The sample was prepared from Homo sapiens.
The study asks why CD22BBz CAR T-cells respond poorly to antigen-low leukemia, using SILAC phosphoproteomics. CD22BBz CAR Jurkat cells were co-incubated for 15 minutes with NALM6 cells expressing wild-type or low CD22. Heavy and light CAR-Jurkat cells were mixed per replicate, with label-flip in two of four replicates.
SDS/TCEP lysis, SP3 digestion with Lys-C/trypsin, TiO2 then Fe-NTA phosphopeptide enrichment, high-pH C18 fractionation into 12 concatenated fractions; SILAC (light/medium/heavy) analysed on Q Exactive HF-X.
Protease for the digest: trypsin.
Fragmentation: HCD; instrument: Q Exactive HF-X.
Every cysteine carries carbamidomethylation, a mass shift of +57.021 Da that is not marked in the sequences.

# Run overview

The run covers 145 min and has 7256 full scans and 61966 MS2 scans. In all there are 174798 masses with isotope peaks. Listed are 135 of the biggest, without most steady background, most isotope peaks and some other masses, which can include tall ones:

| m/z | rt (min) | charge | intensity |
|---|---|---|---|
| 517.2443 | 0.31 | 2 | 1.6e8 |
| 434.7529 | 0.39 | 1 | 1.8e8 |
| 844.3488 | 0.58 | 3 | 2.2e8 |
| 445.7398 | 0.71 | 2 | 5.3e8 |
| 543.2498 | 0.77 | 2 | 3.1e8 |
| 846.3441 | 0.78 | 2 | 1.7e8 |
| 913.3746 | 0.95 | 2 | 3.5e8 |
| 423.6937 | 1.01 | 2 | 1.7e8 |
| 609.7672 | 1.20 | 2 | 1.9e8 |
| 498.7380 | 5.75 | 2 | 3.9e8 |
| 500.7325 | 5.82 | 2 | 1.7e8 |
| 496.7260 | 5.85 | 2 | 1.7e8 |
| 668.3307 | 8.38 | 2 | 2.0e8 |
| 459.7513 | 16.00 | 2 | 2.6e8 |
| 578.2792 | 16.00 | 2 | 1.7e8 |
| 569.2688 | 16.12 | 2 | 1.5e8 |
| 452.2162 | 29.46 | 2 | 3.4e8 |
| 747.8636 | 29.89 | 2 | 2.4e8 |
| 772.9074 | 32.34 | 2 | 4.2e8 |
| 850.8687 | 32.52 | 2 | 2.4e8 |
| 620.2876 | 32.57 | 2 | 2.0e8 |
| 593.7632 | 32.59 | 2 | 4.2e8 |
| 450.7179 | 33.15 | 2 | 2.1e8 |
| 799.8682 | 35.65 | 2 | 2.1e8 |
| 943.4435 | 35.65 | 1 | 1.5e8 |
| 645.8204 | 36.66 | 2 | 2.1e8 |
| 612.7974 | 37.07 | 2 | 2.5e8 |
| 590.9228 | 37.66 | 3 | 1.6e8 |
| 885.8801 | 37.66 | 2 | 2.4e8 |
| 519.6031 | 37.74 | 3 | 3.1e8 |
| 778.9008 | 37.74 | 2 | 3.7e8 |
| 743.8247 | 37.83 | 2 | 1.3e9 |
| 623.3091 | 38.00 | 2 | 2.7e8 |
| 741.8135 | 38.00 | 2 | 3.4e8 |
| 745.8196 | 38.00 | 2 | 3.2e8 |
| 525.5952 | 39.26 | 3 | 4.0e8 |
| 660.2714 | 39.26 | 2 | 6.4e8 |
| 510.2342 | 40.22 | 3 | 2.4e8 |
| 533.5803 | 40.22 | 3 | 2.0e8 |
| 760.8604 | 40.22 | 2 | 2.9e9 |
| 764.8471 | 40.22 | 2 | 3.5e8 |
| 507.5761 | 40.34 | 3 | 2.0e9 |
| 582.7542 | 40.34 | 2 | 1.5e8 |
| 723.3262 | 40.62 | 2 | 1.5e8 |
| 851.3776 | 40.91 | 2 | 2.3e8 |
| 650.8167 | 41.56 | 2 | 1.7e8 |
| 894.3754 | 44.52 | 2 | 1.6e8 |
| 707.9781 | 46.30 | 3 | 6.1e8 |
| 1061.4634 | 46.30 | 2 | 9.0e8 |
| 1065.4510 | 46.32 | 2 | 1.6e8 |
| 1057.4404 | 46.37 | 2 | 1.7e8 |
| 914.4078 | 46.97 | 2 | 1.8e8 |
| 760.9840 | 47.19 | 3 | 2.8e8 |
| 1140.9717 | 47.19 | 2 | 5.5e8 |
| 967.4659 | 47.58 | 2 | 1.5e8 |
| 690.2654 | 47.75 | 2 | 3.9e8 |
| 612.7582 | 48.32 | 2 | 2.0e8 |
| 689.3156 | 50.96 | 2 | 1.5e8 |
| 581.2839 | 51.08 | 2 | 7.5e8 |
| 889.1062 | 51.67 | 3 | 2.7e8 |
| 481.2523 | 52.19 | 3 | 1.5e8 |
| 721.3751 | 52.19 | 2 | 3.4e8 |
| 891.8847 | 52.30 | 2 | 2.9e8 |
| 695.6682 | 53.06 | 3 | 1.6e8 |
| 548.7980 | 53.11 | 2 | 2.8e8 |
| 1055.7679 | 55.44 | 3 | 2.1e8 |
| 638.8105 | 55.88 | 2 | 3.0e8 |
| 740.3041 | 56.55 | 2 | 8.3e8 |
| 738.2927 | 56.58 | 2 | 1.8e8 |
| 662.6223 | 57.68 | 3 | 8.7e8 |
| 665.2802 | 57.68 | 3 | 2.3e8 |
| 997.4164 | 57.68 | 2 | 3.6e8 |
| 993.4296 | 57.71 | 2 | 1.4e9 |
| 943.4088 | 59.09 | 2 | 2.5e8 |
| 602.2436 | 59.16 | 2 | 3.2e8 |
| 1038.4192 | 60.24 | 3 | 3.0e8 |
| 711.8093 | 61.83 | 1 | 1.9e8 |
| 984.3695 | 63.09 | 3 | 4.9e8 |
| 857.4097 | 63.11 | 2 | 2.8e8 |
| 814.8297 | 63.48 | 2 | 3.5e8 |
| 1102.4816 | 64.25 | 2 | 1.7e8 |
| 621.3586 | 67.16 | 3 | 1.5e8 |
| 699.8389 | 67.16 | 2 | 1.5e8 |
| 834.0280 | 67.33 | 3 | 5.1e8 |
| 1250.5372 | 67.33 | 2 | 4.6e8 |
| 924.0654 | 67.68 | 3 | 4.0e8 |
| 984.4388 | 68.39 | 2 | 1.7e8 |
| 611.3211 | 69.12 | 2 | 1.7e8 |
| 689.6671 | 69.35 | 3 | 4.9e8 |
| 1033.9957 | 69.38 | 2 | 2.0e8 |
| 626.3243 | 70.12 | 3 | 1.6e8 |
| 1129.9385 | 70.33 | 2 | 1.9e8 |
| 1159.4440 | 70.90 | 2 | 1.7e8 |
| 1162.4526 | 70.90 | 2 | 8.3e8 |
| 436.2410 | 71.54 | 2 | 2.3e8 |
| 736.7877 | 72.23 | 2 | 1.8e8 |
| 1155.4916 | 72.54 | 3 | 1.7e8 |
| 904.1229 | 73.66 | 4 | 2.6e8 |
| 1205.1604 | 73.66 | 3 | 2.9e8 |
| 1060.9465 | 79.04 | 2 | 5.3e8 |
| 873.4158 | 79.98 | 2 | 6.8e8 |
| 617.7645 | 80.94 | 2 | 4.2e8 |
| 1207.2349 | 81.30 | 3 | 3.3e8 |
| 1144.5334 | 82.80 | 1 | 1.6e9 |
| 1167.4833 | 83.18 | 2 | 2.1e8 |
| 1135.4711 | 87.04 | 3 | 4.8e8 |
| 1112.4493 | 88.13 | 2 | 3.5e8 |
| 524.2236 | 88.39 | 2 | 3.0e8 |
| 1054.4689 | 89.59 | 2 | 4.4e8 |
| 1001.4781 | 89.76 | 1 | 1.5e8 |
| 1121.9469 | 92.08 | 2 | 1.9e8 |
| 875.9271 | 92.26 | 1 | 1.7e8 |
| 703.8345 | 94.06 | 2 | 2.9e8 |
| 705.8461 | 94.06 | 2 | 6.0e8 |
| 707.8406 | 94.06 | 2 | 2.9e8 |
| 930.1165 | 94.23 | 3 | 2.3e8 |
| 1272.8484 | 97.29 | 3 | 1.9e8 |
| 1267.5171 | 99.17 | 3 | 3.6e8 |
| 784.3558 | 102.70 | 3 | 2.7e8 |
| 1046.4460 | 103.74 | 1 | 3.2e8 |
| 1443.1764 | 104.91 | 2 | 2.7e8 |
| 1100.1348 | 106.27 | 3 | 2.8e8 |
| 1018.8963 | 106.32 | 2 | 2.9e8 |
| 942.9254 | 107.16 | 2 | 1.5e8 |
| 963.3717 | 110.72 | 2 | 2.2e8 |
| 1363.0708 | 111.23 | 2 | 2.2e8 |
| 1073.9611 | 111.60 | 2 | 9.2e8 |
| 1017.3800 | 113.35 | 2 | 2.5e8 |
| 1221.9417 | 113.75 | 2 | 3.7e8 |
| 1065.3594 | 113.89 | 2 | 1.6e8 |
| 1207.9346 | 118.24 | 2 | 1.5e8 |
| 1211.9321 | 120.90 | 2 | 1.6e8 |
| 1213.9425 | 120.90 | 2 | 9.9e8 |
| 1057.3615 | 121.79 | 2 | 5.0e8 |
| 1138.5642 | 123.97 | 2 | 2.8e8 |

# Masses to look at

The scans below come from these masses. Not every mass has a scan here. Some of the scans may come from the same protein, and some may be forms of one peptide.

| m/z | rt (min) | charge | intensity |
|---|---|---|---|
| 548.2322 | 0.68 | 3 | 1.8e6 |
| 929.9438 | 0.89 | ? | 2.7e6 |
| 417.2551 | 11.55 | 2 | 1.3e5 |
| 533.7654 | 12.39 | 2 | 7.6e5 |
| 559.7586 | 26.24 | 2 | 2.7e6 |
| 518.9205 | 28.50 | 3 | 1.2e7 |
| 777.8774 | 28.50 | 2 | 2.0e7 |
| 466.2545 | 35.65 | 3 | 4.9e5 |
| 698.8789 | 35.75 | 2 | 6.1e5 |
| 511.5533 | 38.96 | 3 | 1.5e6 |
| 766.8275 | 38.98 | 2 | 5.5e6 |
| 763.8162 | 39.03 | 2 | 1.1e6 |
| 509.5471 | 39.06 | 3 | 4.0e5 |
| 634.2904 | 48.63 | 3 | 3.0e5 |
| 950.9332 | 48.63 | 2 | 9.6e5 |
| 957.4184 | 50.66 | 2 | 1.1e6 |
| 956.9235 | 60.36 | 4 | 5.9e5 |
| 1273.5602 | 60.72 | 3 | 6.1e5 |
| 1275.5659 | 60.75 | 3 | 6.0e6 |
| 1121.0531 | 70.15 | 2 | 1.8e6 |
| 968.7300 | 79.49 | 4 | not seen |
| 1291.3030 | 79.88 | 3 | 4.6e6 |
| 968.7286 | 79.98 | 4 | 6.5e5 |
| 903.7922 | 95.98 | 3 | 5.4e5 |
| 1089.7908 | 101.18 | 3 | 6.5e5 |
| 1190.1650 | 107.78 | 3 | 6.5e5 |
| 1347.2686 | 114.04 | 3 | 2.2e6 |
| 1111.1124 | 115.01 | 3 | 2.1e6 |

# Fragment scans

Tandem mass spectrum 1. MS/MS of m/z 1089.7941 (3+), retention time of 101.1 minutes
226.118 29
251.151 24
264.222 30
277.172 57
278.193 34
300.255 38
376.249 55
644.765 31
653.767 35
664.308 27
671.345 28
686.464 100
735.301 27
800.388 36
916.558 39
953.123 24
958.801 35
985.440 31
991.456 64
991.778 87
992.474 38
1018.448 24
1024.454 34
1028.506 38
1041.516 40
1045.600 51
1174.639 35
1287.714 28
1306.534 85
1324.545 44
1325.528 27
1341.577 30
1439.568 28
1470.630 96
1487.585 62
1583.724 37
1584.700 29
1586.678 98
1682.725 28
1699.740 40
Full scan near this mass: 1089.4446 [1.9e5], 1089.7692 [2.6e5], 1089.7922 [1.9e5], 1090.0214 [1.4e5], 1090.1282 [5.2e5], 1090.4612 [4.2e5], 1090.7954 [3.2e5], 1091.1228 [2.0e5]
Suggested sequence: HLSPNDNENDTSYVIES[Phospho]DEDLEM[Oxidation]EMLK[Label:2H(4)]
Estimated confidence: toss-up
Other candidates: HLSPNDNENDTSYVIES[Phospho]DEDLEMEM[Oxidation]LK[Label:2H(4)] (toss-up)
Localization is not certain.
Protein: Bifunctional 3'-5' exonuclease/ATP-dependent helicase WRN (WRN, Q14191)
Ions assigned, assuming the first: y2+ +LK[Label:2H(4)] = 264.222; y5+ +M[Oxidation]EM = 671.345; y6+ +E = 800.388; y8+ +DL = 1028.506; y11+ +S[Phospho]DE = 1439.568; b2+ +HL = 251.151; b6+ = 664.308; b12+ = 1324.545; b14+ +YV = 1586.678; b15+ +I = 1699.740; y11-H3PO4+ = 1341.577; y12-H3PO4+ = 1470.630; y13-H3PO4+ = 1583.724; b12-H2O+ = 1306.534; b12-H2O++ = 653.767; b13-H2O++ = 735.301; b15-NH3+ = 1682.725

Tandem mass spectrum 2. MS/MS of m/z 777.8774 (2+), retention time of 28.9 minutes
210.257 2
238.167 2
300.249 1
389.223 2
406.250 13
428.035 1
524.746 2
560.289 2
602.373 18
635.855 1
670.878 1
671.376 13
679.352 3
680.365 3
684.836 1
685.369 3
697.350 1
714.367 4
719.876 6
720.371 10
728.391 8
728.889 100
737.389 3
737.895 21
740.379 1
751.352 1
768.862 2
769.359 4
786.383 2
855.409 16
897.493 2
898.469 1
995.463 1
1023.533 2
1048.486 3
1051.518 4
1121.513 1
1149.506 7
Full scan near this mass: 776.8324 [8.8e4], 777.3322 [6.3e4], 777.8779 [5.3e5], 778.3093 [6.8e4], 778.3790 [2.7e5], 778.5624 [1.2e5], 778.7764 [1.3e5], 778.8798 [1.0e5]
Suggested sequence: DAGGPR[Label:13C(6)]PES[Phospho]PVPAGR[Label:13C(6)]
Estimated confidence: very likely
Protein: Phosphatidylserine synthase 2 (PTDSS2, Q9BVG9)
Ions assigned: y4+ = 406.250; y6+ +PV = 602.373; y7+ +S[Phospho] = 769.359; y9+ +PE = 995.463; y13++ = 684.836; y14++ +A = 720.371; b6+ = 560.289; b8+ +PE = 786.383; b11+ +S[Phospho]PV = 1149.506; y4-NH3+ = 389.223; y7-H2O+ = 751.352; y9-H3PO4+ = 897.493; y13-H3PO4++ = 635.855; y14-H3PO4++ = 671.376; b9-H3PO4+ = 855.409; b11-H3PO4+ = 1051.518; a11+ = 1121.513; precursor-H3PO4++ = 728.889; precursor-H2O++ = 768.862

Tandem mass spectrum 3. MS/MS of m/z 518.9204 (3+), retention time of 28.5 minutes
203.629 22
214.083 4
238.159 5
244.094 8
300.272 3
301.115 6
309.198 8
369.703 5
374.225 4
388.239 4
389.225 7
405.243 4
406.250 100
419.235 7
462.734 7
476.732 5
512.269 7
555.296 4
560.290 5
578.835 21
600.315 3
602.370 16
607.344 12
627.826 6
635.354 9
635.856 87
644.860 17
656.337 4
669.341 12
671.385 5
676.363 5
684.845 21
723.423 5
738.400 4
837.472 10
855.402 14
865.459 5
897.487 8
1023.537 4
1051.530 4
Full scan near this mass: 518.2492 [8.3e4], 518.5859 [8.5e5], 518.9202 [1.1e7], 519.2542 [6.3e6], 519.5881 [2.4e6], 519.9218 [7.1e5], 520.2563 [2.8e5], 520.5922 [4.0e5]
Same neutral mass as scan 2, at another charge and at about the same time. The peaks in common include that scan's b6+, y4+, y6+ and y13++.
Suggested sequence: DAGGPR[Label:13C(6)]PES[Phospho]PVPAGR[Label:13C(6)]
Estimated confidence: near certain
Protein: Phosphatidylserine synthase 2 (PTDSS2, Q9BVG9)
Ions assigned: y2+ +GR[Label:13C(6)] = 238.159; y3+ +A = 309.198; y4+ +P = 406.250; y4++ = 203.629; y6+ +PV = 602.370; y11++ = 627.826; y12++ +G = 656.337; y13++ +G = 684.845; b3+ +DAG = 244.094; b4+ +G = 301.115; b6+ +PR[Label:13C(6)] = 560.290; y4-H2O+ = 388.239; y4-NH3+ = 389.225; y9-H3PO4+ = 897.487; y11-H3PO4++ = 578.835; y12-H3PO4++ = 607.344; y13-H3PO4++ = 635.856; b9-H3PO4+ = 855.402; b10-H3PO4++ = 476.732; b11-H3PO4+ = 1051.530; GGPR[Label:13C(6)] internal = 374.225

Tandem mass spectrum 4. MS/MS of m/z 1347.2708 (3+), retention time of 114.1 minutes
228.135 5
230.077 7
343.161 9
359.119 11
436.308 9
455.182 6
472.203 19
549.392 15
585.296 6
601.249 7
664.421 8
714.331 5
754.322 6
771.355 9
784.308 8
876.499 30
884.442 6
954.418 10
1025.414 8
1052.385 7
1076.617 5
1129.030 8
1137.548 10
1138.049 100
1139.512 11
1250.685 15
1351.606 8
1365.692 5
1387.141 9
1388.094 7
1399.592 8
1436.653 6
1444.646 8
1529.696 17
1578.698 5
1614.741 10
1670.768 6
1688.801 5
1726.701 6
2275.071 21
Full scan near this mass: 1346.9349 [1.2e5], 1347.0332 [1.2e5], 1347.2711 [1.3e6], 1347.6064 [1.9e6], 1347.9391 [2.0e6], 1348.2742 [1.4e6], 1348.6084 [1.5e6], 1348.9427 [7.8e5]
Suggested sequence: INDELEGLGLDAGS[Phospho]EGDPPR[Label:13C(6)]DDCYDSSSLPDDISVVK[Label:2H(4)]
Estimated confidence: near certain
Protein: BEN domain-containing protein 3 (BEND3, Q5T5X7)
Ions assigned: y4+ = 436.308; y5+ +I = 549.392; y6+ +D = 664.421; y8+ +PD = 876.499; y10+ +SL = 1076.617; y12+ +SS = 1250.685; y13+ +D = 1365.692; y15+ +CY = 1688.801; y20+ = 2275.071; y20++ = 1138.049; y29++ = 1578.698; b2+ +IN = 228.135; b3+ +D = 343.161; b4+ +E = 472.203; b5+ +L = 585.296; b6+ +E = 714.331; b7+ +G = 771.355; b8+ +L = 884.442; y15-H2O+ = 1670.768; y20-H2O++ = 1129.030; y25-H3PO4++ = 1351.606; y26-H3PO4++ = 1387.141; y27-H3PO4++ = 1444.646; y29-H3PO4++ = 1529.696; y31-H3PO4++ = 1614.741; b4-NH3+ = 455.182; b7-NH3+ = 754.322; ND internal = 230.077; NDE internal = 359.119

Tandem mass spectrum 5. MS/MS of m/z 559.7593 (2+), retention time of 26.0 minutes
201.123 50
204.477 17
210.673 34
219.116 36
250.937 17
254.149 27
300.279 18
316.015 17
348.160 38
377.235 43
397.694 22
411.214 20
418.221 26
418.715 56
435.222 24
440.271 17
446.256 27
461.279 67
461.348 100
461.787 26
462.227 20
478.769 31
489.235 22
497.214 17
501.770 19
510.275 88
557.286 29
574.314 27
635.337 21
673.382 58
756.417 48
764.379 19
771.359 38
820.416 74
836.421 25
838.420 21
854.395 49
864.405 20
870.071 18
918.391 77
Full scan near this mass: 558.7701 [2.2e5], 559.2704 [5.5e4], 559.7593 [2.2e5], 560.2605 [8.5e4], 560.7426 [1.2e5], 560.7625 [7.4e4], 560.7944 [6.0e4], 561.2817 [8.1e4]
Suggested sequence: SIM[Oxidation]VQS[Phospho]PEK[Label:2H(4)]
Estimated confidence: near certain
Protein: Bifunctional 3'-5' exonuclease/ATP-dependent helicase WRN (WRN, Q14191)
Ions assigned: y3+ +PEK[Label:2H(4)] = 377.235; y6+ +VQS[Phospho] = 771.359; y7+ +M[Oxidation] = 918.391; b2+ +SI = 201.123; b3+ +M[Oxidation] = 348.160; y4-H3PO4+ = 446.256; y5-H3PO4+ = 574.314; y6-H3PO4+ = 673.382; y7-H3PO4+ = 820.416; y7-CH4SO+ = 854.395

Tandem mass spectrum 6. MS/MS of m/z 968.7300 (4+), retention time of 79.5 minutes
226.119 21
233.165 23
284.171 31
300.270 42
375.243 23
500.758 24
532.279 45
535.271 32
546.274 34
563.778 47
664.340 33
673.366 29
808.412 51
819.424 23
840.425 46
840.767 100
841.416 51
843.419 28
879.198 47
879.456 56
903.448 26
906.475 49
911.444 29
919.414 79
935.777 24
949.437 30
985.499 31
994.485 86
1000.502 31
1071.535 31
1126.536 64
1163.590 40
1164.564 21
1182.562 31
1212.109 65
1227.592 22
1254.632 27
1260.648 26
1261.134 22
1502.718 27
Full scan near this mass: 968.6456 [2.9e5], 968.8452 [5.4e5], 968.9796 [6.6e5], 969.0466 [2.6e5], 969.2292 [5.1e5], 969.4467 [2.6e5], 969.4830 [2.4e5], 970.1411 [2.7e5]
Suggested sequence: IFPPETSAS[Phospho]VAATPPPSTASAPAAVNSSASADK[Label:2H(4)]PLSNM[Oxidation]K[Label:2H(4)]
Estimated confidence: long shot
Other candidates: IFPPETSASVAAT[Phospho]PPPSTASAPAAVNSSASADK[Label:2H(4)]PLSNM[Oxidation]K[Label:2H(4)] (long shot); IFPPETS[Phospho]ASVAATPPPSTASAPAAVNSSASADK[Label:2H(4)]PLSNM[Oxidation]K[Label:2H(4)] (long shot)
Localization is not certain.
Protein: Poly [ADP-ribose] polymerase 1 (PARP1, P09874), if the peptide is right
Ions assigned, assuming the first: y18++ = 906.475; y20++ +SA = 985.499; y22++ +TA = 1071.535; y24++ +PS = 1163.590; y25++ +P = 1212.109; y25+++ = 808.412; y26++ +P = 1260.648; y26+++ = 840.767; b8+ = 843.419; b13-H3PO4+ = 1254.632; a2+ = 233.165

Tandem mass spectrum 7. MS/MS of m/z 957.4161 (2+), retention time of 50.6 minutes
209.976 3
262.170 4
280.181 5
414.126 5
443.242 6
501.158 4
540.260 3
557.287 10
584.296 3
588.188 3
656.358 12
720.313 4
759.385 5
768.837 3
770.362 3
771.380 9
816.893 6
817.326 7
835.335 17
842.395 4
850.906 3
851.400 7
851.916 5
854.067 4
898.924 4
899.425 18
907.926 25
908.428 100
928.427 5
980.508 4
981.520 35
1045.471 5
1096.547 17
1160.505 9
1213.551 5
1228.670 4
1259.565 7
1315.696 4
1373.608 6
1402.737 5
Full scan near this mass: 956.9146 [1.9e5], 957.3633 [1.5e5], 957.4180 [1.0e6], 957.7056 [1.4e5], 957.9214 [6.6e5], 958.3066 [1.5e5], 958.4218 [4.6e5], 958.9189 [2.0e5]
Suggested sequence: GGS[Phospho]DDSSK[Label:2H(4)]DPIDVNYEK[Label:2H(4)]
Estimated confidence: near certain
Protein: Poly [ADP-ribose] polymerase 1 (PARP1, P09874)
Ions assigned: y2+ +EK[Label:2H(4)] = 280.181; y3+ +Y = 443.242; y4+ +N = 557.287; y5+ +V = 656.358; y6+ +D = 771.380; y8+ +PI = 981.520; y9+ +D = 1096.547; y10+ +K[Label:2H(4)] = 1228.670; y11+ +S = 1315.696; y12+ +S = 1402.737; y13++ +D = 759.385; y14++ +D = 816.893; y2-H2O+ = 262.170; y4-NH3+ = 540.260; y15-H3PO4++ = 851.400; b5-H3PO4+ = 414.126; b6-H3PO4+ = 501.158; b7-H3PO4+ = 588.188; b8-H3PO4+ = 720.313; b9-H3PO4+ = 835.335; b11-H3PO4+ = 1045.471; b12-H3PO4+ = 1160.505; b13-H3PO4+ = 1259.565; b14-H3PO4+ = 1373.608; b15-H3PO4++ = 768.837; precursor-H3PO4++ = 908.428

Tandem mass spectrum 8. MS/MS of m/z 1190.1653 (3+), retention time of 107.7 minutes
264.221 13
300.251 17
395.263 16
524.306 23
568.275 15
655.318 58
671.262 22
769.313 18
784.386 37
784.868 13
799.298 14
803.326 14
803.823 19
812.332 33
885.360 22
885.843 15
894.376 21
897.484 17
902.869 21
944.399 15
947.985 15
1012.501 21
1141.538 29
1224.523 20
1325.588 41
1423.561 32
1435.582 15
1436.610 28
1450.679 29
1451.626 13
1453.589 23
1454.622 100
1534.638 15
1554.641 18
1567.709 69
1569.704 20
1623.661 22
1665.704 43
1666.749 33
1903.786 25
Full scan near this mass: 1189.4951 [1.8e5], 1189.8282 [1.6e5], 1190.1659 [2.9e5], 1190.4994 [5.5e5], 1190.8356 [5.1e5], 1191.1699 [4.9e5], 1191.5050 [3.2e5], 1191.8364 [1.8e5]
Suggested sequence: STEHLSPNDNENDTSYVIES[Phospho]DEDLEMEMLK[Label:2H(4)]
Estimated confidence: near certain
Protein: Bifunctional 3'-5' exonuclease/ATP-dependent helicase WRN (WRN, Q14191)
Ions assigned: y2+ +LK[Label:2H(4)] = 264.221; y3+ +M = 395.263; y4+ +E = 524.306; y6+ +EM = 784.386; y7+ +L = 897.484; y8+ +D = 1012.501; y9+ +E = 1141.538; y11+ +S[Phospho]D = 1423.561; y13+ +IE = 1665.704; b5+ = 568.275; b11+ = 1224.523; b13+ +ND = 1453.589; b14+ +T = 1554.641; b16++ +SY = 902.869; b17+ +V = 1903.786; y11-H3PO4+ = 1325.588; y12-H3PO4+ = 1454.622; y13-H3PO4+ = 1567.709; b13-H2O+ = 1435.582; b14-NH3++ = 769.313; b15-H2O+ = 1623.661; b15-H2O++ = 812.332

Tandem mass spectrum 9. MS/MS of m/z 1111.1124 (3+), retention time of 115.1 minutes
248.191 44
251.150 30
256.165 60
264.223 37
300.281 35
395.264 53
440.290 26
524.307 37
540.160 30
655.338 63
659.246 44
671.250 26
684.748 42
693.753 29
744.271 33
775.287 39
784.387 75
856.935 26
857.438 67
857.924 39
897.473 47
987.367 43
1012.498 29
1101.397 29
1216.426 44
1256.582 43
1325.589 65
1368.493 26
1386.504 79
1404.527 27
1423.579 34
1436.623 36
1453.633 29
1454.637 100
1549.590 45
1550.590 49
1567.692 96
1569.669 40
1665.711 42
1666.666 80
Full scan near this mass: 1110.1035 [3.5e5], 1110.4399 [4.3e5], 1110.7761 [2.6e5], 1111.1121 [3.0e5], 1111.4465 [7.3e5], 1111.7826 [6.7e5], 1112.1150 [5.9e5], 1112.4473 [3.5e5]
Compared with scan 8, the neutral mass is about 237.16 Da lighter. The peaks in common include that scan's y2+, y3+, y4+, y6+, y7+, y8+, y11+ and y13+. Moved by the same mass: that scan's b11+ to 987.367 (b8+ here), b13+ to 1216.426 (b10+ here).
Suggested sequence: HLS[Phospho]PNDNENDTSYVIES[Phospho]DEDLEMEMLK[Label:2H(4)]
Estimated confidence: very likely
Other candidates: HLS[Phospho]PNDNENDTS[Phospho]YVIESDEDLEMEMLK[Label:2H(4)] (long shot)
Localization is not certain.
Protein: Bifunctional 3'-5' exonuclease/ATP-dependent helicase WRN (WRN, Q14191)
Ions assigned, assuming the first: y2+ +LK[Label:2H(4)] = 264.223; y3+ +M = 395.264; y4+ +E = 524.307; y5+ +M = 655.338; y6+ +E = 784.387; y7+ +L = 897.473; y8+ +D = 1012.498; y10+ +DE = 1256.582; y11+ +S[Phospho] = 1423.579; y13+ +IE = 1665.711; b2+ +HL = 251.150; b6+ = 744.271; b8+ +NE = 987.367; b9+ +N = 1101.397; b10+ +D = 1216.426; b11++ +T = 659.246; b12+ +S = 1404.527; b14+ +YV = 1666.666; y11-H3PO4+ = 1325.589; y12-H3PO4+ = 1454.637; y13-H3PO4+ = 1567.692; b12-H2O+ = 1386.504; b12-H2O++ = 693.753; b13-H2O+ = 1549.590; b13-H2O++ = 775.287; b13-H2O+ 13C = 1550.590

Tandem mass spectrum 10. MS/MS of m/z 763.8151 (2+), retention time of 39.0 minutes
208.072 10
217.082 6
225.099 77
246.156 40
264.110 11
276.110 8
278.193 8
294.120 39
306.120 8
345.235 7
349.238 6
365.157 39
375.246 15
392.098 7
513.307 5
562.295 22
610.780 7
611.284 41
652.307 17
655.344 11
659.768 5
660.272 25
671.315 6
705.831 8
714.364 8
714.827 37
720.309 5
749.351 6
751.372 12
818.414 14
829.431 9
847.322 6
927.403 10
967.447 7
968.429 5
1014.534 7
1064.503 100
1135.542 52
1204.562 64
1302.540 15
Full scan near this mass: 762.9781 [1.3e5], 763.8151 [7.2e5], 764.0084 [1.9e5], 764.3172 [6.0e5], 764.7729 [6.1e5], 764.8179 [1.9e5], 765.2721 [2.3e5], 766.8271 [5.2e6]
Suggested sequence: SHS[Phospho]APSEVGFSDAR
Estimated confidence: near certain
Protein: Leucine zipper protein 1 (LUZP1, Q86V48)
Ions assigned: y2+ +AR = 246.156; y6+ = 652.307; y7+ +V = 751.372; y9+ +SE = 967.447; y10+ +P = 1064.503; y11+ +A = 1135.542; y12+ +S[Phospho] = 1302.540; y13++ +H = 720.309; b2+ +SH = 225.099; b3+ +S[Phospho] = 392.098; y12-H3PO4+ = 1204.562; y13-H3PO4++ = 671.315; b3-H3PO4+ = 294.120; b4-H3PO4+ = 365.157; precursor-H3PO4++ = 714.827; SE internal = 217.082

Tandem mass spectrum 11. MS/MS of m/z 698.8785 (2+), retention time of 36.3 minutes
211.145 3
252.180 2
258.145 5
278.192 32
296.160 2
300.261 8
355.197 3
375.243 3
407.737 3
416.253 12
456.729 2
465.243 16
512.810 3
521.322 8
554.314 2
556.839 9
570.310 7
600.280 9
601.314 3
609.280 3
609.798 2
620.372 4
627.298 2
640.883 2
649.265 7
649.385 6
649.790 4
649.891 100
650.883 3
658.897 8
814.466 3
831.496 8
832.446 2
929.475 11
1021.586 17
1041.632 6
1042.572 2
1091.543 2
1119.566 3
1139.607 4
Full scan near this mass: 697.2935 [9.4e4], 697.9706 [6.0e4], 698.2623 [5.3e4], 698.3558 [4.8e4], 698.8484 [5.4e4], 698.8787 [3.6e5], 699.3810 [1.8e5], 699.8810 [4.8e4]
Suggested sequence: SVAPLPPQR[Label:13C(6)]S[Phospho]PR[Label:13C(6)]
Estimated confidence: likely
Protein: Rhotekin (RTKN, Q9BST9), if the peptide is right
Ions assigned: y2+ +PR[Label:13C(6)] = 278.192; y7+ = 929.475; y7++ = 465.243; y9+ +PL = 1139.607; y9++ = 570.310; b3+ +SVA = 258.145; b4+ +P = 355.197; b10+ = 1119.566; y7-H3PO4+ = 831.496; y7-H3PO4++ = 416.253; y7-NH3++ = 456.729; y9-H3PO4+ = 1041.632; y9-H3PO4++ = 521.322; y10-H3PO4++ = 556.839; b10-H3PO4+ = 1021.586; precursor-H3PO4++ = 649.891; PL internal = 211.145

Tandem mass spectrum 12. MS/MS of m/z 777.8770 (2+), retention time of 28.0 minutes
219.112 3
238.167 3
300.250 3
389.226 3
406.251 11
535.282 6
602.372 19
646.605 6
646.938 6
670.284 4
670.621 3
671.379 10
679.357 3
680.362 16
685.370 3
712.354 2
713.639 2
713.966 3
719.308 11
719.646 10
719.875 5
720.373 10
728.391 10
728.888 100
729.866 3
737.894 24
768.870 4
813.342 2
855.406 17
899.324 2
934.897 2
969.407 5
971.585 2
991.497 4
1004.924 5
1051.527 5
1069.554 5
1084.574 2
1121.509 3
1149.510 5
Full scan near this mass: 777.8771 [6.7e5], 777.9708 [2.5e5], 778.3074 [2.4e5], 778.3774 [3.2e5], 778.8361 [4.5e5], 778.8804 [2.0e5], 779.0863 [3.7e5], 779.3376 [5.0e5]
The same precursor as scan 2. The peaks in common include scan 2's b11+, y4+, y6+ and y14++.
Suggested sequence: DAGGPR[Label:13C(6)]PES[Phospho]PVPAGR[Label:13C(6)]
Estimated confidence: toss-up
Protein: Phosphatidylserine synthase 2 (PTDSS2, Q9BVG9), if the peptide is right
Ions assigned: y4+ = 406.251; y6+ +PV = 602.372; y14++ = 720.373; b11+ = 1149.510; y4-NH3+ = 389.226; y14-H3PO4++ = 671.379; b9-H3PO4+ = 855.406; b11-H3PO4+ = 1051.527; a11+ = 1121.509; precursor-H3PO4++ = 728.888; precursor-H2O++ = 768.870

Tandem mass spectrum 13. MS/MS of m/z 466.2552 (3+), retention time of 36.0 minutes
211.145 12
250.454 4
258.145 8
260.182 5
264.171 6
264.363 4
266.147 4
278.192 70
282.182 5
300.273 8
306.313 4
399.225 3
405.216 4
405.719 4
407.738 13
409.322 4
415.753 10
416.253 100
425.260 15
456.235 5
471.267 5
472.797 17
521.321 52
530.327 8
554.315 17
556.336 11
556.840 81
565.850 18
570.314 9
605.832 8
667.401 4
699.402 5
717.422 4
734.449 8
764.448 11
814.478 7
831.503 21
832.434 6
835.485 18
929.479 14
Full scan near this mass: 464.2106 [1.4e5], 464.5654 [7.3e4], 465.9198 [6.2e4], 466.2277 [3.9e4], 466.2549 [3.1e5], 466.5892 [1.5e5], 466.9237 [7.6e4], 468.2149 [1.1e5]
Suggested sequence: SVAPLPPQR[Label:13C(6)]S[Phospho]PR[Label:13C(6)]
Estimated confidence: near certain
Protein: Rhotekin (RTKN, Q9BST9)
Ions assigned: y2+ +PR[Label:13C(6)] = 278.192; y6+ = 832.434; y7+ +P = 929.479; y9++ +PL = 570.314; y10++ +A = 605.832; b3+ +SVA = 258.145; y2-H2O+ = 260.182; y6-H3PO4+ = 734.449; y7-H3PO4+ = 831.503; y7-H3PO4++ = 416.253; y7-H2O++ = 456.235; y8-H3PO4++ = 472.797; y9-H3PO4++ = 521.321; y10-H3PO4++ = 556.840; PL internal = 211.145; APL internal = 282.182

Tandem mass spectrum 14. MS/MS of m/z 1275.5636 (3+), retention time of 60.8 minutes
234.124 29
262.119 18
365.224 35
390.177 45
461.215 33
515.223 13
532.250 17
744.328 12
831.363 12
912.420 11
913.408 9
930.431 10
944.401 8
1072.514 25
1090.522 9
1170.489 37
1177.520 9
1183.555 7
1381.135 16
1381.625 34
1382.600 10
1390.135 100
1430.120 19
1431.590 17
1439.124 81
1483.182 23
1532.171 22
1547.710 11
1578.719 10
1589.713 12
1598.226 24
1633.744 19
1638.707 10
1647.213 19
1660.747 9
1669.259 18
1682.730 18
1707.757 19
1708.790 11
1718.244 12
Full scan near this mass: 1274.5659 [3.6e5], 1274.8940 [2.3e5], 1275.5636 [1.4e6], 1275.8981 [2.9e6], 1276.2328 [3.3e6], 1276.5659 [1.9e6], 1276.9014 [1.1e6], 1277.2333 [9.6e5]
Suggested sequence: NFQAATESVPNSGNIHNGSLEQTEEPETSSHS[Phospho]PSR[Label:13C(6)]
Estimated confidence: toss-up
Other candidates: NFQAATESVPNSGNIHNGSLEQTEEPETSS[Phospho]HSPSR[Label:13C(6)] (long shot); NFQAATESVPNSGNIHNGSLEQTEEPETS[Phospho]SHSPSR[Label:13C(6)] (long shot)
Localization is not certain.
Protein: Protein FAM193A (FAM193A, P78312)
Ions assigned, assuming the first: y3+ +PSR[Label:13C(6)] = 365.224; y8+ = 944.401; y10+ +PE = 1170.489; y26++ = 1439.124; y28++ +SV = 1532.171; y31++ +ATE = 1682.730; y32++ +A = 1718.244; b2+ +NF = 262.119; b3+ +Q = 390.177; b4+ +A = 461.215; b5+ +A = 532.250; y10-H3PO4+ = 1072.514; y26-H3PO4++ = 1390.135; y26-H2O++ = 1430.120; y29-H3PO4++ = 1547.710; y30-H3PO4++ = 1598.226; y31-H3PO4++ = 1633.744; y32-H3PO4++ = 1669.259; b5-NH3+ = 515.223; b7-H2O+ = 744.328; b8-H2O+ = 831.363; b9-H2O+ = 930.431; b31-NH3++ = 1638.707; a2+ = 234.124

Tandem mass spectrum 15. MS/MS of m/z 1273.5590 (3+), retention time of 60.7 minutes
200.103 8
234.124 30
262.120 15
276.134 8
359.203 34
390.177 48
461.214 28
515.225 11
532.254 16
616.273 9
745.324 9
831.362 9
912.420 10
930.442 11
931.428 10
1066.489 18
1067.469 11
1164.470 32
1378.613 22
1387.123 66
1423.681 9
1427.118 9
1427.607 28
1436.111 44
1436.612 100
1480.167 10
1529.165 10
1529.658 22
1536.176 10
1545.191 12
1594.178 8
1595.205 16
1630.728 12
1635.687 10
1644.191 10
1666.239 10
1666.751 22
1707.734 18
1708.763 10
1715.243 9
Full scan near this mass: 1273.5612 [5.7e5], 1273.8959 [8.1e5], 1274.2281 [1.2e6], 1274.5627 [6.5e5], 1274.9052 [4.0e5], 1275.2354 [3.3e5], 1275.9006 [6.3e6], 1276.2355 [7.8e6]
Suggested sequence: NFQAATESVPNSGNIHNGSLEQTEEPETSSHS[Phospho]PSR
Estimated confidence: toss-up
Other candidates: NFQAATESVPNSGNIHNGSLEQTEEPETSS[Phospho]HSPSR (long shot); NFQAATESVPNSGNIHNGSLEQTEEPETS[Phospho]SHSPSR (long shot)
Localization is not certain.
Protein: Protein FAM193A (FAM193A, P78312), if the peptide is right
Ions assigned, assuming the first: y3+ +PSR = 359.203; y10+ = 1164.470; y26++ = 1436.111; y28++ +SV = 1529.165; y32++ = 1715.243; b2+ +NF = 262.120; b3+ +Q = 390.177; b4+ +A = 461.214; b5+ +A = 532.254; y10-H3PO4+ = 1066.489; y26-H3PO4++ = 1387.123; y26-H2O++ = 1427.118; y26-NH3++ = 1427.607; y28-H3PO4++ = 1480.167; y30-NH3++ = 1635.687; y31-H3PO4++ = 1630.728; b5-NH3+ = 515.225; b6-NH3+ = 616.273; b8-H2O+ = 831.362; a2+ = 234.124; QA internal = 200.103; FQ internal = 276.134; y26++ 13C = 1436.612; y28++ 13C = 1529.658

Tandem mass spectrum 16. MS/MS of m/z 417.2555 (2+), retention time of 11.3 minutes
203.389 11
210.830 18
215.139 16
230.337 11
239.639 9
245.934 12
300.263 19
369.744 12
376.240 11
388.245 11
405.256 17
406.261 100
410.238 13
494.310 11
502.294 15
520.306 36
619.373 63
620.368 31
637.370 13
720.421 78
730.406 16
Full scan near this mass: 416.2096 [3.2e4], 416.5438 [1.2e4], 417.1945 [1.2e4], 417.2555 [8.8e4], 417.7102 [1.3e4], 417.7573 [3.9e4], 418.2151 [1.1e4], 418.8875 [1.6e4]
Suggested sequence: LTVNPGTK[Label:2H(4)]
Estimated confidence: near certain
Protein: Poly [ADP-ribose] polymerase 1 (PARP1, P09874)
Ions assigned: y4+ = 406.261; y5+ +N = 520.306; y6+ +V = 619.373; y7+ +T = 720.421; b2+ +LT = 215.139; y5-H2O+ = 502.294; b4-H2O+ = 410.238

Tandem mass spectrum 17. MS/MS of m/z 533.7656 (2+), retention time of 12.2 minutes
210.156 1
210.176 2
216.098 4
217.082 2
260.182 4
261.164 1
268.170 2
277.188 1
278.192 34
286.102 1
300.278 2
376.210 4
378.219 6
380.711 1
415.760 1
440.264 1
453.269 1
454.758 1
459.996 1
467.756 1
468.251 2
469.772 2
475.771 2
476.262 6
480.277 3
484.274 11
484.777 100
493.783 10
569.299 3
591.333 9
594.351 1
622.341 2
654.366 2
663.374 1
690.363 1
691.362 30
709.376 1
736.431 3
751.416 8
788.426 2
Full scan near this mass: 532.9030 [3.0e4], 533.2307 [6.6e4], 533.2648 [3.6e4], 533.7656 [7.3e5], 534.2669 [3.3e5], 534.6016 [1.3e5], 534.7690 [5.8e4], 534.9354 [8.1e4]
Suggested sequence: SQR[Label:13C(6)]PFS[Phospho]PR[Label:13C(6)]
Estimated confidence: near certain
Protein: Leucine zipper protein 1 (LUZP1, Q86V48)
Ions assigned: y2+ +PR[Label:13C(6)] = 278.192; b2+ +SQ = 216.098; b3+ +R[Label:13C(6)] = 378.219; b5+ +PF = 622.341; y2-H2O+ = 260.182; y2-NH3+ = 261.164; y5-H3PO4+ = 591.333; b6-H3PO4+ = 691.362; b7-H3PO4+ = 788.426; precursor-H3PO4++ = 484.777

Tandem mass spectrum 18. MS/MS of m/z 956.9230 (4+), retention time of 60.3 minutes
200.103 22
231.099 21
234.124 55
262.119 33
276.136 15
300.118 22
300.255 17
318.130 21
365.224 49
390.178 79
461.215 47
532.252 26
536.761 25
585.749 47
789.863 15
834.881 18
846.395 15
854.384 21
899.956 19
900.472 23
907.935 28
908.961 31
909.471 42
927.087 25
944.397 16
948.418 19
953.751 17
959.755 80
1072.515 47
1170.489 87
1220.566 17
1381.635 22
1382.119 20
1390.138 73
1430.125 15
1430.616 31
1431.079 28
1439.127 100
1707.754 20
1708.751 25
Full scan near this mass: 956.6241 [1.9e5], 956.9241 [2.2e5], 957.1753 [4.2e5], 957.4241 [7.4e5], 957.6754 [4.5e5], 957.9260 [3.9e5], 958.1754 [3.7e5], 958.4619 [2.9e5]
Suggested sequence: NFQAATESVPNSGNIHNGSLEQTEEPETSSHS[Phospho]PSR[Label:13C(6)]
Estimated confidence: toss-up
Other candidates: NFQAATESVPNSGNIHNGSLEQTEEPETSS[Phospho]HSPSR[Label:13C(6)] (long shot); NFQAATESVPNSGNIHNGSLEQTEEPETS[Phospho]SHSPSR[Label:13C(6)] (long shot)
Localization is not certain.
Protein: Protein FAM193A (FAM193A, P78312), if the peptide is right
Ions assigned, assuming the first: y3+ +PSR[Label:13C(6)] = 365.224; y8+ = 944.397; y10+ +PE = 1170.489; y10++ = 585.749; y26++ = 1439.127; y26+++ = 959.755; b2+ +NF = 262.119; b3+ +Q = 390.178; b4+ +A = 461.215; b5+ +A = 532.252; y10-H3PO4+ = 1072.515; y10-H3PO4++ = 536.761; y26-H3PO4++ = 1390.138; y26-H2O++ = 1430.125; y26-NH3++ = 1430.616; a2+ = 234.124; QA internal = 200.103; TE internal = 231.099; FQ internal = 276.136; TES-H2O internal = 300.118; TES internal = 318.130

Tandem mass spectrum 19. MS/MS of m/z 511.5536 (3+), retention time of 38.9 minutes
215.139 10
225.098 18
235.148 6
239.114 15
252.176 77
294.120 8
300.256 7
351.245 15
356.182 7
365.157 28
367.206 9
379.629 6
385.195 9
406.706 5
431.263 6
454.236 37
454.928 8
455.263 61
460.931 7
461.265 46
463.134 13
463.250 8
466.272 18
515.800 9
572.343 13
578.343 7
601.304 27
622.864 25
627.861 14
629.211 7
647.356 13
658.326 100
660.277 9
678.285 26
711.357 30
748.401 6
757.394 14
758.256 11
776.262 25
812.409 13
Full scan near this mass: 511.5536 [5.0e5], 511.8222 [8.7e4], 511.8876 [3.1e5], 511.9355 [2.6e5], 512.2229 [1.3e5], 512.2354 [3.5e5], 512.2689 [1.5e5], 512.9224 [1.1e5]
Compared with scan 10, this peptide measures about 6.02 Da heavier. Shared peaks include scan 10's b2+. Shifted by that mass: scan 10's y2+ to 252.176, y6+ to 658.326, y7+ to 757.394.
Suggested sequence: SHS[Phospho]APSEVGFSDAR[Label:13C(6)]
Estimated confidence: very likely
Other candidates: S[Phospho]HSAPSEVGFSDAR[Label:13C(6)] (long shot)
Localization is not certain.
Protein: Leucine zipper protein 1 (LUZP1, Q86V48)
Ions assigned, assuming the first: y2+ +AR[Label:13C(6)] = 252.176; y3+ +D = 367.206; y4+ +S = 454.236; y5+ +F = 601.304; y6+ +G = 658.326; y7+ +V = 757.394; b2+ +SH = 225.098; b4+ +S[Phospho]A = 463.134; b7+ +PSE = 776.262; y2-NH3+ = 235.148; b3-H3PO4+ = 294.120; b4-H3PO4+ = 365.157; b6-H2O+ = 629.211; b7-H3PO4+ = 678.285; b7-H2O+ = 758.256; b7-H2O++ = 379.629

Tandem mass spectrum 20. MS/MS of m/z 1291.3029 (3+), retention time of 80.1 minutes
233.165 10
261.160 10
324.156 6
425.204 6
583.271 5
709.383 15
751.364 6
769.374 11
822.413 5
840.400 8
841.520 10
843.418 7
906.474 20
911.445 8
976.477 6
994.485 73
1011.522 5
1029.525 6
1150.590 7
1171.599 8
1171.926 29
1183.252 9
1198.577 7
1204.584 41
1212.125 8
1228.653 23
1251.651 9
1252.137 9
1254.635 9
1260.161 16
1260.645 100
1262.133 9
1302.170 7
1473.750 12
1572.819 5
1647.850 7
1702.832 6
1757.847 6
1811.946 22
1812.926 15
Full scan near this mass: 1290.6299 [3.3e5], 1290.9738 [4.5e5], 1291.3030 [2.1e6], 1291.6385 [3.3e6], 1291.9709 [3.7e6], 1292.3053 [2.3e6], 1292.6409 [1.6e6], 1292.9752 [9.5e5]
Suggested sequence: IFPPETSASVAAT[Phospho]PPPSTASAPAAVNSSASADK[Label:2H(4)]PLSNM[Oxidation]K[Label:2H(4)]
Estimated confidence: very likely
Protein: Poly [ADP-ribose] polymerase 1 (PARP1, P09874)
Ions assigned: y6+ = 709.383; y7+ +K[Label:2H(4)] = 841.520; y14+ = 1473.750; y15+ +V = 1572.819; y18+ +PAA = 1811.946; y18++ = 906.474; y25++ = 1212.125; y26++ +P = 1260.645; y36++ = 1757.847; y37+++ +P = 1204.584; b2+ +IF = 261.160; b8+ = 843.418; b10+ +SV = 1029.525; b12+ +AA = 1171.599; y26-CH4SO++ = 1228.653; y26-H2O++ = 1251.651; y26-NH3++ = 1252.137; y27-H3PO4++ = 1302.170; b10-H2O+ = 1011.522; b13-H3PO4+ = 1254.635; a2+ = 233.165; PPE internal = 324.156; PPET internal = 425.204; PPETSA internal = 583.271

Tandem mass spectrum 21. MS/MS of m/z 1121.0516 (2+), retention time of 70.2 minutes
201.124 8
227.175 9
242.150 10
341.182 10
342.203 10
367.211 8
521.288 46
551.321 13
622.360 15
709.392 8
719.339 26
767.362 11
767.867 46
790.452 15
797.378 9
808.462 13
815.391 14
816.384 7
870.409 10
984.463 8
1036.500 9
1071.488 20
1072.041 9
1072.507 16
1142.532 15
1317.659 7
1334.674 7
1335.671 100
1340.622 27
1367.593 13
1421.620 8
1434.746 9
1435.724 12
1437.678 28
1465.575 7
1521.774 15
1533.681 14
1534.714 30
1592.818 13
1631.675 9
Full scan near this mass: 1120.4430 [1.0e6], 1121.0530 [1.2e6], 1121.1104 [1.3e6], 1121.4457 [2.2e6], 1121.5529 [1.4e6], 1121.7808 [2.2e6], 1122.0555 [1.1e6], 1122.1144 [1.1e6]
Suggested sequence: TVGT[Phospho]PIASVPGSTNTGTVPGSEK[Label:2H(4)]
Estimated confidence: very likely
Protein: 26S proteasome non-ATPase regulatory subunit 1 (PSMD1, Q99460)
Ions assigned: y3+ +SEK[Label:2H(4)] = 367.211; y5+ +PG = 521.288; y14+ = 1335.671; y15+ +V = 1434.746; y16+ +S = 1521.774; y17+ +A = 1592.818; b2+ +TV = 201.124; y14-H2O+ = 1317.659; b4-H3PO4+ = 341.182; b6-H3PO4+ = 551.321; b7-H3PO4+ = 622.360; b8-H3PO4+ = 709.392; b9-H3PO4+ = 808.462

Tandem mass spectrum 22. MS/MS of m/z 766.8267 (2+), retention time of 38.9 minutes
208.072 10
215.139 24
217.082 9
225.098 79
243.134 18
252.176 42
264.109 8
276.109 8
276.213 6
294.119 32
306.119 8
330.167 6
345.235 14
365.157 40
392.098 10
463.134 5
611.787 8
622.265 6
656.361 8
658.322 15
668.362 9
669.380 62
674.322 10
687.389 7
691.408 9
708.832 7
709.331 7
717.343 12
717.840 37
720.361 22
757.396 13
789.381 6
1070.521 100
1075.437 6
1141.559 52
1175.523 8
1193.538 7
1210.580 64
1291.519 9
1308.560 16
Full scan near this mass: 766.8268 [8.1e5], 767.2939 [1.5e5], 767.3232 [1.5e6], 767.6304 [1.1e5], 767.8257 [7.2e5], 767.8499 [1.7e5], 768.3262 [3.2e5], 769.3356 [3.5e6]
The same neutral mass as scan 19, in a different charge state and at about the same time. Recurring here: that scan's b2+, b4+, y2+, y6+ and y7+.
Suggested sequence: SHS[Phospho]APSEVGFSDAR[Label:13C(6)]
Estimated confidence: near certain
Protein: Leucine zipper protein 1 (LUZP1, Q86V48)
Ions assigned: y2+ +AR[Label:13C(6)] = 252.176; y6+ = 658.322; y7+ +V = 757.396; y10+ +PSE = 1070.521; y11+ +A = 1141.559; y12+ +S[Phospho] = 1308.560; b2+ +SH = 225.098; b3+ +S[Phospho] = 392.098; b4+ +A = 463.134; y12-H3PO4+ = 1210.580; y12-NH3+ = 1291.519; y13-H3PO4++ = 674.322; b3-H3PO4+ = 294.119; b4-H3PO4+ = 365.157; precursor-H3PO4++ = 717.840; SE internal = 217.082

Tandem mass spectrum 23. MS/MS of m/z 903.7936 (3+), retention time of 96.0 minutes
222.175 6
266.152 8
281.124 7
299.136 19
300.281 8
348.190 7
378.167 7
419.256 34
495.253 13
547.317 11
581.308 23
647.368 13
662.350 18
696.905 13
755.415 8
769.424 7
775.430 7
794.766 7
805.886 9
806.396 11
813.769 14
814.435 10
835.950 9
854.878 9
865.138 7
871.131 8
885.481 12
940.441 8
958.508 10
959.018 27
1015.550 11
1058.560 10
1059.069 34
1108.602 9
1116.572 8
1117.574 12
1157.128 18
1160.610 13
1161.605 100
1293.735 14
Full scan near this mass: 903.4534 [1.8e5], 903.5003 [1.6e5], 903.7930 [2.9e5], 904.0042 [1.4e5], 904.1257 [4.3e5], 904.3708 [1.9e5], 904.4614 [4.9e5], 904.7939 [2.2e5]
Suggested sequence: ATGS[Phospho]PVSIFVYDVK[Label:2H(4)]PGAEEQTQVAK[Label:2H(4)]
Estimated confidence: likely
Other candidates: AT[Phospho]GSPVSIFVYDVK[Label:2H(4)]PGAEEQTQVAK[Label:2H(4)] (long shot)
Localization is not certain.
Protein: N-terminal kinase-like protein (SCYL1, Q96KG9)
Ions assigned, assuming the first: y2+ +AK[Label:2H(4)] = 222.175; y11+ = 1161.605; y11++ = 581.308; y12+ +K[Label:2H(4)] = 1293.735; y12++ = 647.368; y13++ +V = 696.905; y15++ +YD = 835.950; y16++ +V = 885.481; y17++ +F = 959.018; y18++ +I = 1015.550; y19++ +S = 1059.069; y20++ +V = 1108.602; y21++ +P = 1157.128; b4-H3PO4+ = 299.136; b6-H3PO4+ = 495.253; precursor-H3PO4+++ = 871.131; SIF internal = 348.190; VYD internal = 378.167

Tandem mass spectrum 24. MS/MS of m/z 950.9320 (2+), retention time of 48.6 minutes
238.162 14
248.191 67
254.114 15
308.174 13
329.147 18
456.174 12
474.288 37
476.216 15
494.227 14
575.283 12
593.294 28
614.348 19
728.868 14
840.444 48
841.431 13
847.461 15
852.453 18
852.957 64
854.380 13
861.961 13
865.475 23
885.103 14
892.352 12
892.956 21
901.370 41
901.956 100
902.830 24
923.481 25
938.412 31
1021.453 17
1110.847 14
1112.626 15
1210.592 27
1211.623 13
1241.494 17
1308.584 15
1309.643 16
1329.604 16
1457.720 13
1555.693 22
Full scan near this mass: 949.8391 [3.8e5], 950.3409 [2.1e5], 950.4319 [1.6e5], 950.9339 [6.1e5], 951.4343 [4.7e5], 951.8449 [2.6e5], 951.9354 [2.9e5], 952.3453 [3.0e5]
Suggested sequence: TSSAFVGK[Label:2H(4)]T[Phospho]PEAS[Phospho]PEPK[Label:2H(4)]
Estimated confidence: near certain
Protein: 26S proteasome non-ATPase regulatory subunit 1 (PSMD1, Q99460)
Ions assigned: y2+ +PK[Label:2H(4)] = 248.191; y4+ +PE = 474.288; y8+ = 938.412; y11+ +GK[Label:2H(4)]T[Phospho] = 1308.584; b5+ = 494.227; b6+ +V = 593.294; y6-H3PO4+ = 614.348; y8-H3PO4+ = 840.444; y9-H3PO4+ = 1021.453; y11-H3PO4+ = 1210.592; y13-H3PO4++ = 728.868; b4-H2O+ = 329.147; b5-H2O+ = 476.216; b6-H2O+ = 575.283; b9-H3PO4+ = 865.475; b13-H3PO4+ = 1329.604; b15-H3PO4+ = 1555.693; precursor-H3PO4++ = 901.956

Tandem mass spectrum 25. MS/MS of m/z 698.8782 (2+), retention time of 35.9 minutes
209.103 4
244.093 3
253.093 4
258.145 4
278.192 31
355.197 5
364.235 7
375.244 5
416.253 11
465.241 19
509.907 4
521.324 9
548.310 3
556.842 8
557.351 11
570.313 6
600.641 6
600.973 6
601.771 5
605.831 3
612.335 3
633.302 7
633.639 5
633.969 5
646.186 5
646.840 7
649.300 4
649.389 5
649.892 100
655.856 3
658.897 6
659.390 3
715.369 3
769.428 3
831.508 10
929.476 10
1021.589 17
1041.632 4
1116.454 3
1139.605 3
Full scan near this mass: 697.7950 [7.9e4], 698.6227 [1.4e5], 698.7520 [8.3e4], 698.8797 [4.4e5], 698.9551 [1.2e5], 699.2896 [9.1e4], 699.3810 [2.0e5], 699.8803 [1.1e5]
Same neutral mass as scan 13, in a different charge state and at about the same time. Recurring here: scan 13's b3+, y2+, y7+, y9++ and y10++.
Suggested sequence: SVAPLPPQR[Label:13C(6)]S[Phospho]PR[Label:13C(6)]
Estimated confidence: likely
Protein: Rhotekin (RTKN, Q9BST9), if the peptide is right
Ions assigned: y2+ +PR[Label:13C(6)] = 278.192; y7+ = 929.476; y7++ = 465.241; y9+ +PL = 1139.605; y9++ = 570.313; y10++ +A = 605.831; b3+ +SVA = 258.145; b4+ +P = 355.197; y7-H3PO4++ = 416.253; y9-H3PO4+ = 1041.632; y9-H3PO4++ = 521.324; y10-H3PO4++ = 556.842; b10-H3PO4+ = 1021.589; precursor-H3PO4++ = 649.892

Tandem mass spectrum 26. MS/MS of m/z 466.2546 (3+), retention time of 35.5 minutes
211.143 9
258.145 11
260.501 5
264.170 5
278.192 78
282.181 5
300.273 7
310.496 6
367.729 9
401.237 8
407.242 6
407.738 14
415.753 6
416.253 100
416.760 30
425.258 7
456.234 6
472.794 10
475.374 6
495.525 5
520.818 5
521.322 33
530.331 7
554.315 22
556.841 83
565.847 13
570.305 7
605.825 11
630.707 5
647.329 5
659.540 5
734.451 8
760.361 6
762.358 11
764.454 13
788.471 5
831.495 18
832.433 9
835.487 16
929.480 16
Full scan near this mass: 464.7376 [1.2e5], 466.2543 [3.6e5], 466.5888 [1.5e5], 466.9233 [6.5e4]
Same precursor as scan 13 and at about the same time. Recurring here: scan 13's b3+, y2+, y6+, y7+, y9++ and y10++.
Suggested sequence: SVAPLPPQR[Label:13C(6)]S[Phospho]PR[Label:13C(6)]
Estimated confidence: near certain
Protein: Rhotekin (RTKN, Q9BST9)
Ions assigned: y2+ +PR[Label:13C(6)] = 278.192; y6+ = 832.433; y7+ +P = 929.480; y9++ +PL = 570.305; y10++ +A = 605.825; b3+ +SVA = 258.145; y6-H3PO4+ = 734.451; y6-H3PO4++ = 367.729; y7-H3PO4+ = 831.495; y7-H3PO4++ = 416.253; y7-H2O++ = 456.234; y8-H3PO4++ = 472.794; y9-H3PO4++ = 521.322; y10-H3PO4++ = 556.841; PL internal = 211.143; APL internal = 282.181

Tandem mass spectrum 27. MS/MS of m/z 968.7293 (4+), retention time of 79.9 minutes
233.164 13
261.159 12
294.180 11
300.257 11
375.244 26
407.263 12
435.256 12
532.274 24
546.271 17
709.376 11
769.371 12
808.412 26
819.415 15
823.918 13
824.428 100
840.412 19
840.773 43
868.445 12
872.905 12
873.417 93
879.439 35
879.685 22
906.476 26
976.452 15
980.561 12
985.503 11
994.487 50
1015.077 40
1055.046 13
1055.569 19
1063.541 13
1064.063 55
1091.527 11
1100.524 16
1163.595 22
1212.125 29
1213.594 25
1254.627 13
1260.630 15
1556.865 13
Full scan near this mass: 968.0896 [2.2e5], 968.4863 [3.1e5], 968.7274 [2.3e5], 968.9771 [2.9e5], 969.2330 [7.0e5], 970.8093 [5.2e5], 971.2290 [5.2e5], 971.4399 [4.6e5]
Suggested sequence: IFPPETSAS[Phospho]VAATPPPSTASAPAAVNSSASADK[Label:2H(4)]PLSNM[Oxidation]K[Label:2H(4)]
Estimated confidence: long shot
Other candidates: IFPPETS[Phospho]ASVAATPPPSTASAPAAVNSSASADK[Label:2H(4)]PLSNM[Oxidation]K[Label:2H(4)] (long shot); IFPPETSASVAAT[Phospho]PPPSTASAPAAVNSSASADK[Label:2H(4)]PLSNM[Oxidation]K[Label:2H(4)] (long shot); IFPPET[Phospho]SASVAATPPPSTASAPAAVNSSASADK[Label:2H(4)]PLSNM[Oxidation]K[Label:2H(4)] (long shot)
Localization is not certain.
Protein: Poly [ADP-ribose] polymerase 1 (PARP1, P09874), if the peptide is right
Ions assigned, assuming the first: y6+ = 709.376; y18++ = 906.476; y20++ +SA = 985.503; y24++ = 1163.595; y25++ +P = 1212.125; y25+++ = 808.412; y26++ +P = 1260.630; y26+++ = 840.773; b2+ +IF = 261.159; b13-H3PO4+ = 1254.627; a2+ = 233.164

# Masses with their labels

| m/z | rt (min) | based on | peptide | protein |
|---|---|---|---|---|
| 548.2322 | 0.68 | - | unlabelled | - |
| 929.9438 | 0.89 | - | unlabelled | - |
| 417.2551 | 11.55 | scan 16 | LTVNPGTK[Label:2H(4)] | PARP1 |
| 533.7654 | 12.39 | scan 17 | SQR[Label:13C(6)]PFS[Phospho]PR[Label:13C(6)] | LUZP1 |
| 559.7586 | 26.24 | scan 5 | SIM[Oxidation]VQS[Phospho]PEK[Label:2H(4)] | WRN |
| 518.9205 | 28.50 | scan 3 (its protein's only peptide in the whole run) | DAGGPR[Label:13C(6)]PES[Phospho]PVPAGR[Label:13C(6)] | PTDSS2 (rests on one peptide) |
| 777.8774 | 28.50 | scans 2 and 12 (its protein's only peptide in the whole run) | DAGGPR[Label:13C(6)]PES[Phospho]PVPAGR[Label:13C(6)] | PTDSS2 (rests on one peptide) |
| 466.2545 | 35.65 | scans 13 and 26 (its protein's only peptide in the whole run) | SVAPLPPQR[Label:13C(6)]S[Phospho]PR[Label:13C(6)] | RTKN (rests on one peptide) |
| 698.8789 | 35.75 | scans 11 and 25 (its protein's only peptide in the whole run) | SVAPLPPQR[Label:13C(6)]S[Phospho]PR[Label:13C(6)] (uncertain) | RTKN, if the peptide is right (rests on one peptide) |
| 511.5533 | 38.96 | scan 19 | SHS[Phospho]APSEVGFSDAR[Label:13C(6)] (site uncertain) | LUZP1 |
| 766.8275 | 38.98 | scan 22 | SHS[Phospho]APSEVGFSDAR[Label:13C(6)] | LUZP1 |
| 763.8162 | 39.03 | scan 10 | SHS[Phospho]APSEVGFSDAR | LUZP1 |
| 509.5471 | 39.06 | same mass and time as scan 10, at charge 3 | SHS[Phospho]APSEVGFSDAR | LUZP1 |
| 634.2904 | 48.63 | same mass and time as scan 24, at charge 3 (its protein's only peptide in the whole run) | TSSAFVGK[Label:2H(4)]T[Phospho]PEAS[Phospho]PEPK[Label:2H(4)] | PSMD1 (rests on one peptide) |
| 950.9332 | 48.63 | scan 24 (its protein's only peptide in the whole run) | TSSAFVGK[Label:2H(4)]T[Phospho]PEAS[Phospho]PEPK[Label:2H(4)] | PSMD1 (rests on one peptide) |
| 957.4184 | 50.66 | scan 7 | GGS[Phospho]DDSSK[Label:2H(4)]DPIDVNYEK[Label:2H(4)] | PARP1 |
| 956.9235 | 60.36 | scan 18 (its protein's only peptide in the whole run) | NFQAATESVPNSGNIHNGSLEQTEEPETSSHS[Phospho]PSR[Label:13C(6)] (only a guess) | FAM193A, if the peptide is right (rests on one peptide) |
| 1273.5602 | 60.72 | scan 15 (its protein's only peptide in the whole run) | NFQAATESVPNSGNIHNGSLEQTEEPETSSHS[Phospho]PSR (only a guess) | FAM193A, if the peptide is right (rests on one peptide) |
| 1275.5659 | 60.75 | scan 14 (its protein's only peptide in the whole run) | NFQAATESVPNSGNIHNGSLEQTEEPETSSHS[Phospho]PSR[Label:13C(6)] (site uncertain) | FAM193A (rests on one peptide) |
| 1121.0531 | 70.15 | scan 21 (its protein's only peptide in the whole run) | TVGT[Phospho]PIASVPGSTNTGTVPGSEK[Label:2H(4)] | PSMD1 (rests on one peptide) |
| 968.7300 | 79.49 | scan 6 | IFPPETSAS[Phospho]VAATPPPSTASAPAAVNSSASADK[Label:2H(4)]PLSNM[Oxidation]K[Label:2H(4)] (only a guess) | PARP1, if the peptide is right |
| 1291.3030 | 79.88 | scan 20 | IFPPETSASVAAT[Phospho]PPPSTASAPAAVNSSASADK[Label:2H(4)]PLSNM[Oxidation]K[Label:2H(4)] | PARP1 |
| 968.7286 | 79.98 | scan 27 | IFPPETSAS[Phospho]VAATPPPSTASAPAAVNSSASADK[Label:2H(4)]PLSNM[Oxidation]K[Label:2H(4)] (only a guess) | PARP1, if the peptide is right |
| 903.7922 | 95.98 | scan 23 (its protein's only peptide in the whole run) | ATGS[Phospho]PVSIFVYDVK[Label:2H(4)]PGAEEQTQVAK[Label:2H(4)] (site uncertain) | SCYL1 (rests on one peptide) |
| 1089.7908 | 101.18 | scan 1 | HLSPNDNENDTSYVIES[Phospho]DEDLEM[Oxidation]EMLK[Label:2H(4)] (site uncertain) | WRN |
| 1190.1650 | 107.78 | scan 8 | STEHLSPNDNENDTSYVIES[Phospho]DEDLEMEMLK[Label:2H(4)] | WRN |
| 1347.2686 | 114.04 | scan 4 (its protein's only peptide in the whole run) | INDELEGLGLDAGS[Phospho]EGDPPR[Label:13C(6)]DDCYDSSSLPDDISVVK[Label:2H(4)] | BEND3 (rests on one peptide) |
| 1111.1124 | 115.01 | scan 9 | HLS[Phospho]PNDNENDTSYVIES[Phospho]DEDLEMEMLK[Label:2H(4)] (site uncertain) | WRN |

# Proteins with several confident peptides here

- Scans 1, 5, 8 and 9: 3 peptides of Bifunctional 3'-5' exonuclease/ATP-dependent helicase WRN (WRN, Q14191). These scans cover residues 421-450 and 1128-1136 of its 1432 residues.
- Scans 7, 16 and 20: 3 peptides of Poly [ADP-ribose] polymerase 1 (PARP1, P09874). These scans cover residues 356-394, 655-662 and 780-796 of its 1014 residues. Scans 6 and 27 may belong here too.
- Scans 10, 17, 19 and 22: 2 peptides of Leucine zipper protein 1 (LUZP1, Q86V48). These scans cover residues 740-747 and 903-916 of its 1076 residues.
- Scans 21 and 24: 2 peptides of 26S proteasome non-ATPase regulatory subunit 1 (PSMD1, Q99460). These scans cover residues 270-292 and 303-319 of its 953 residues.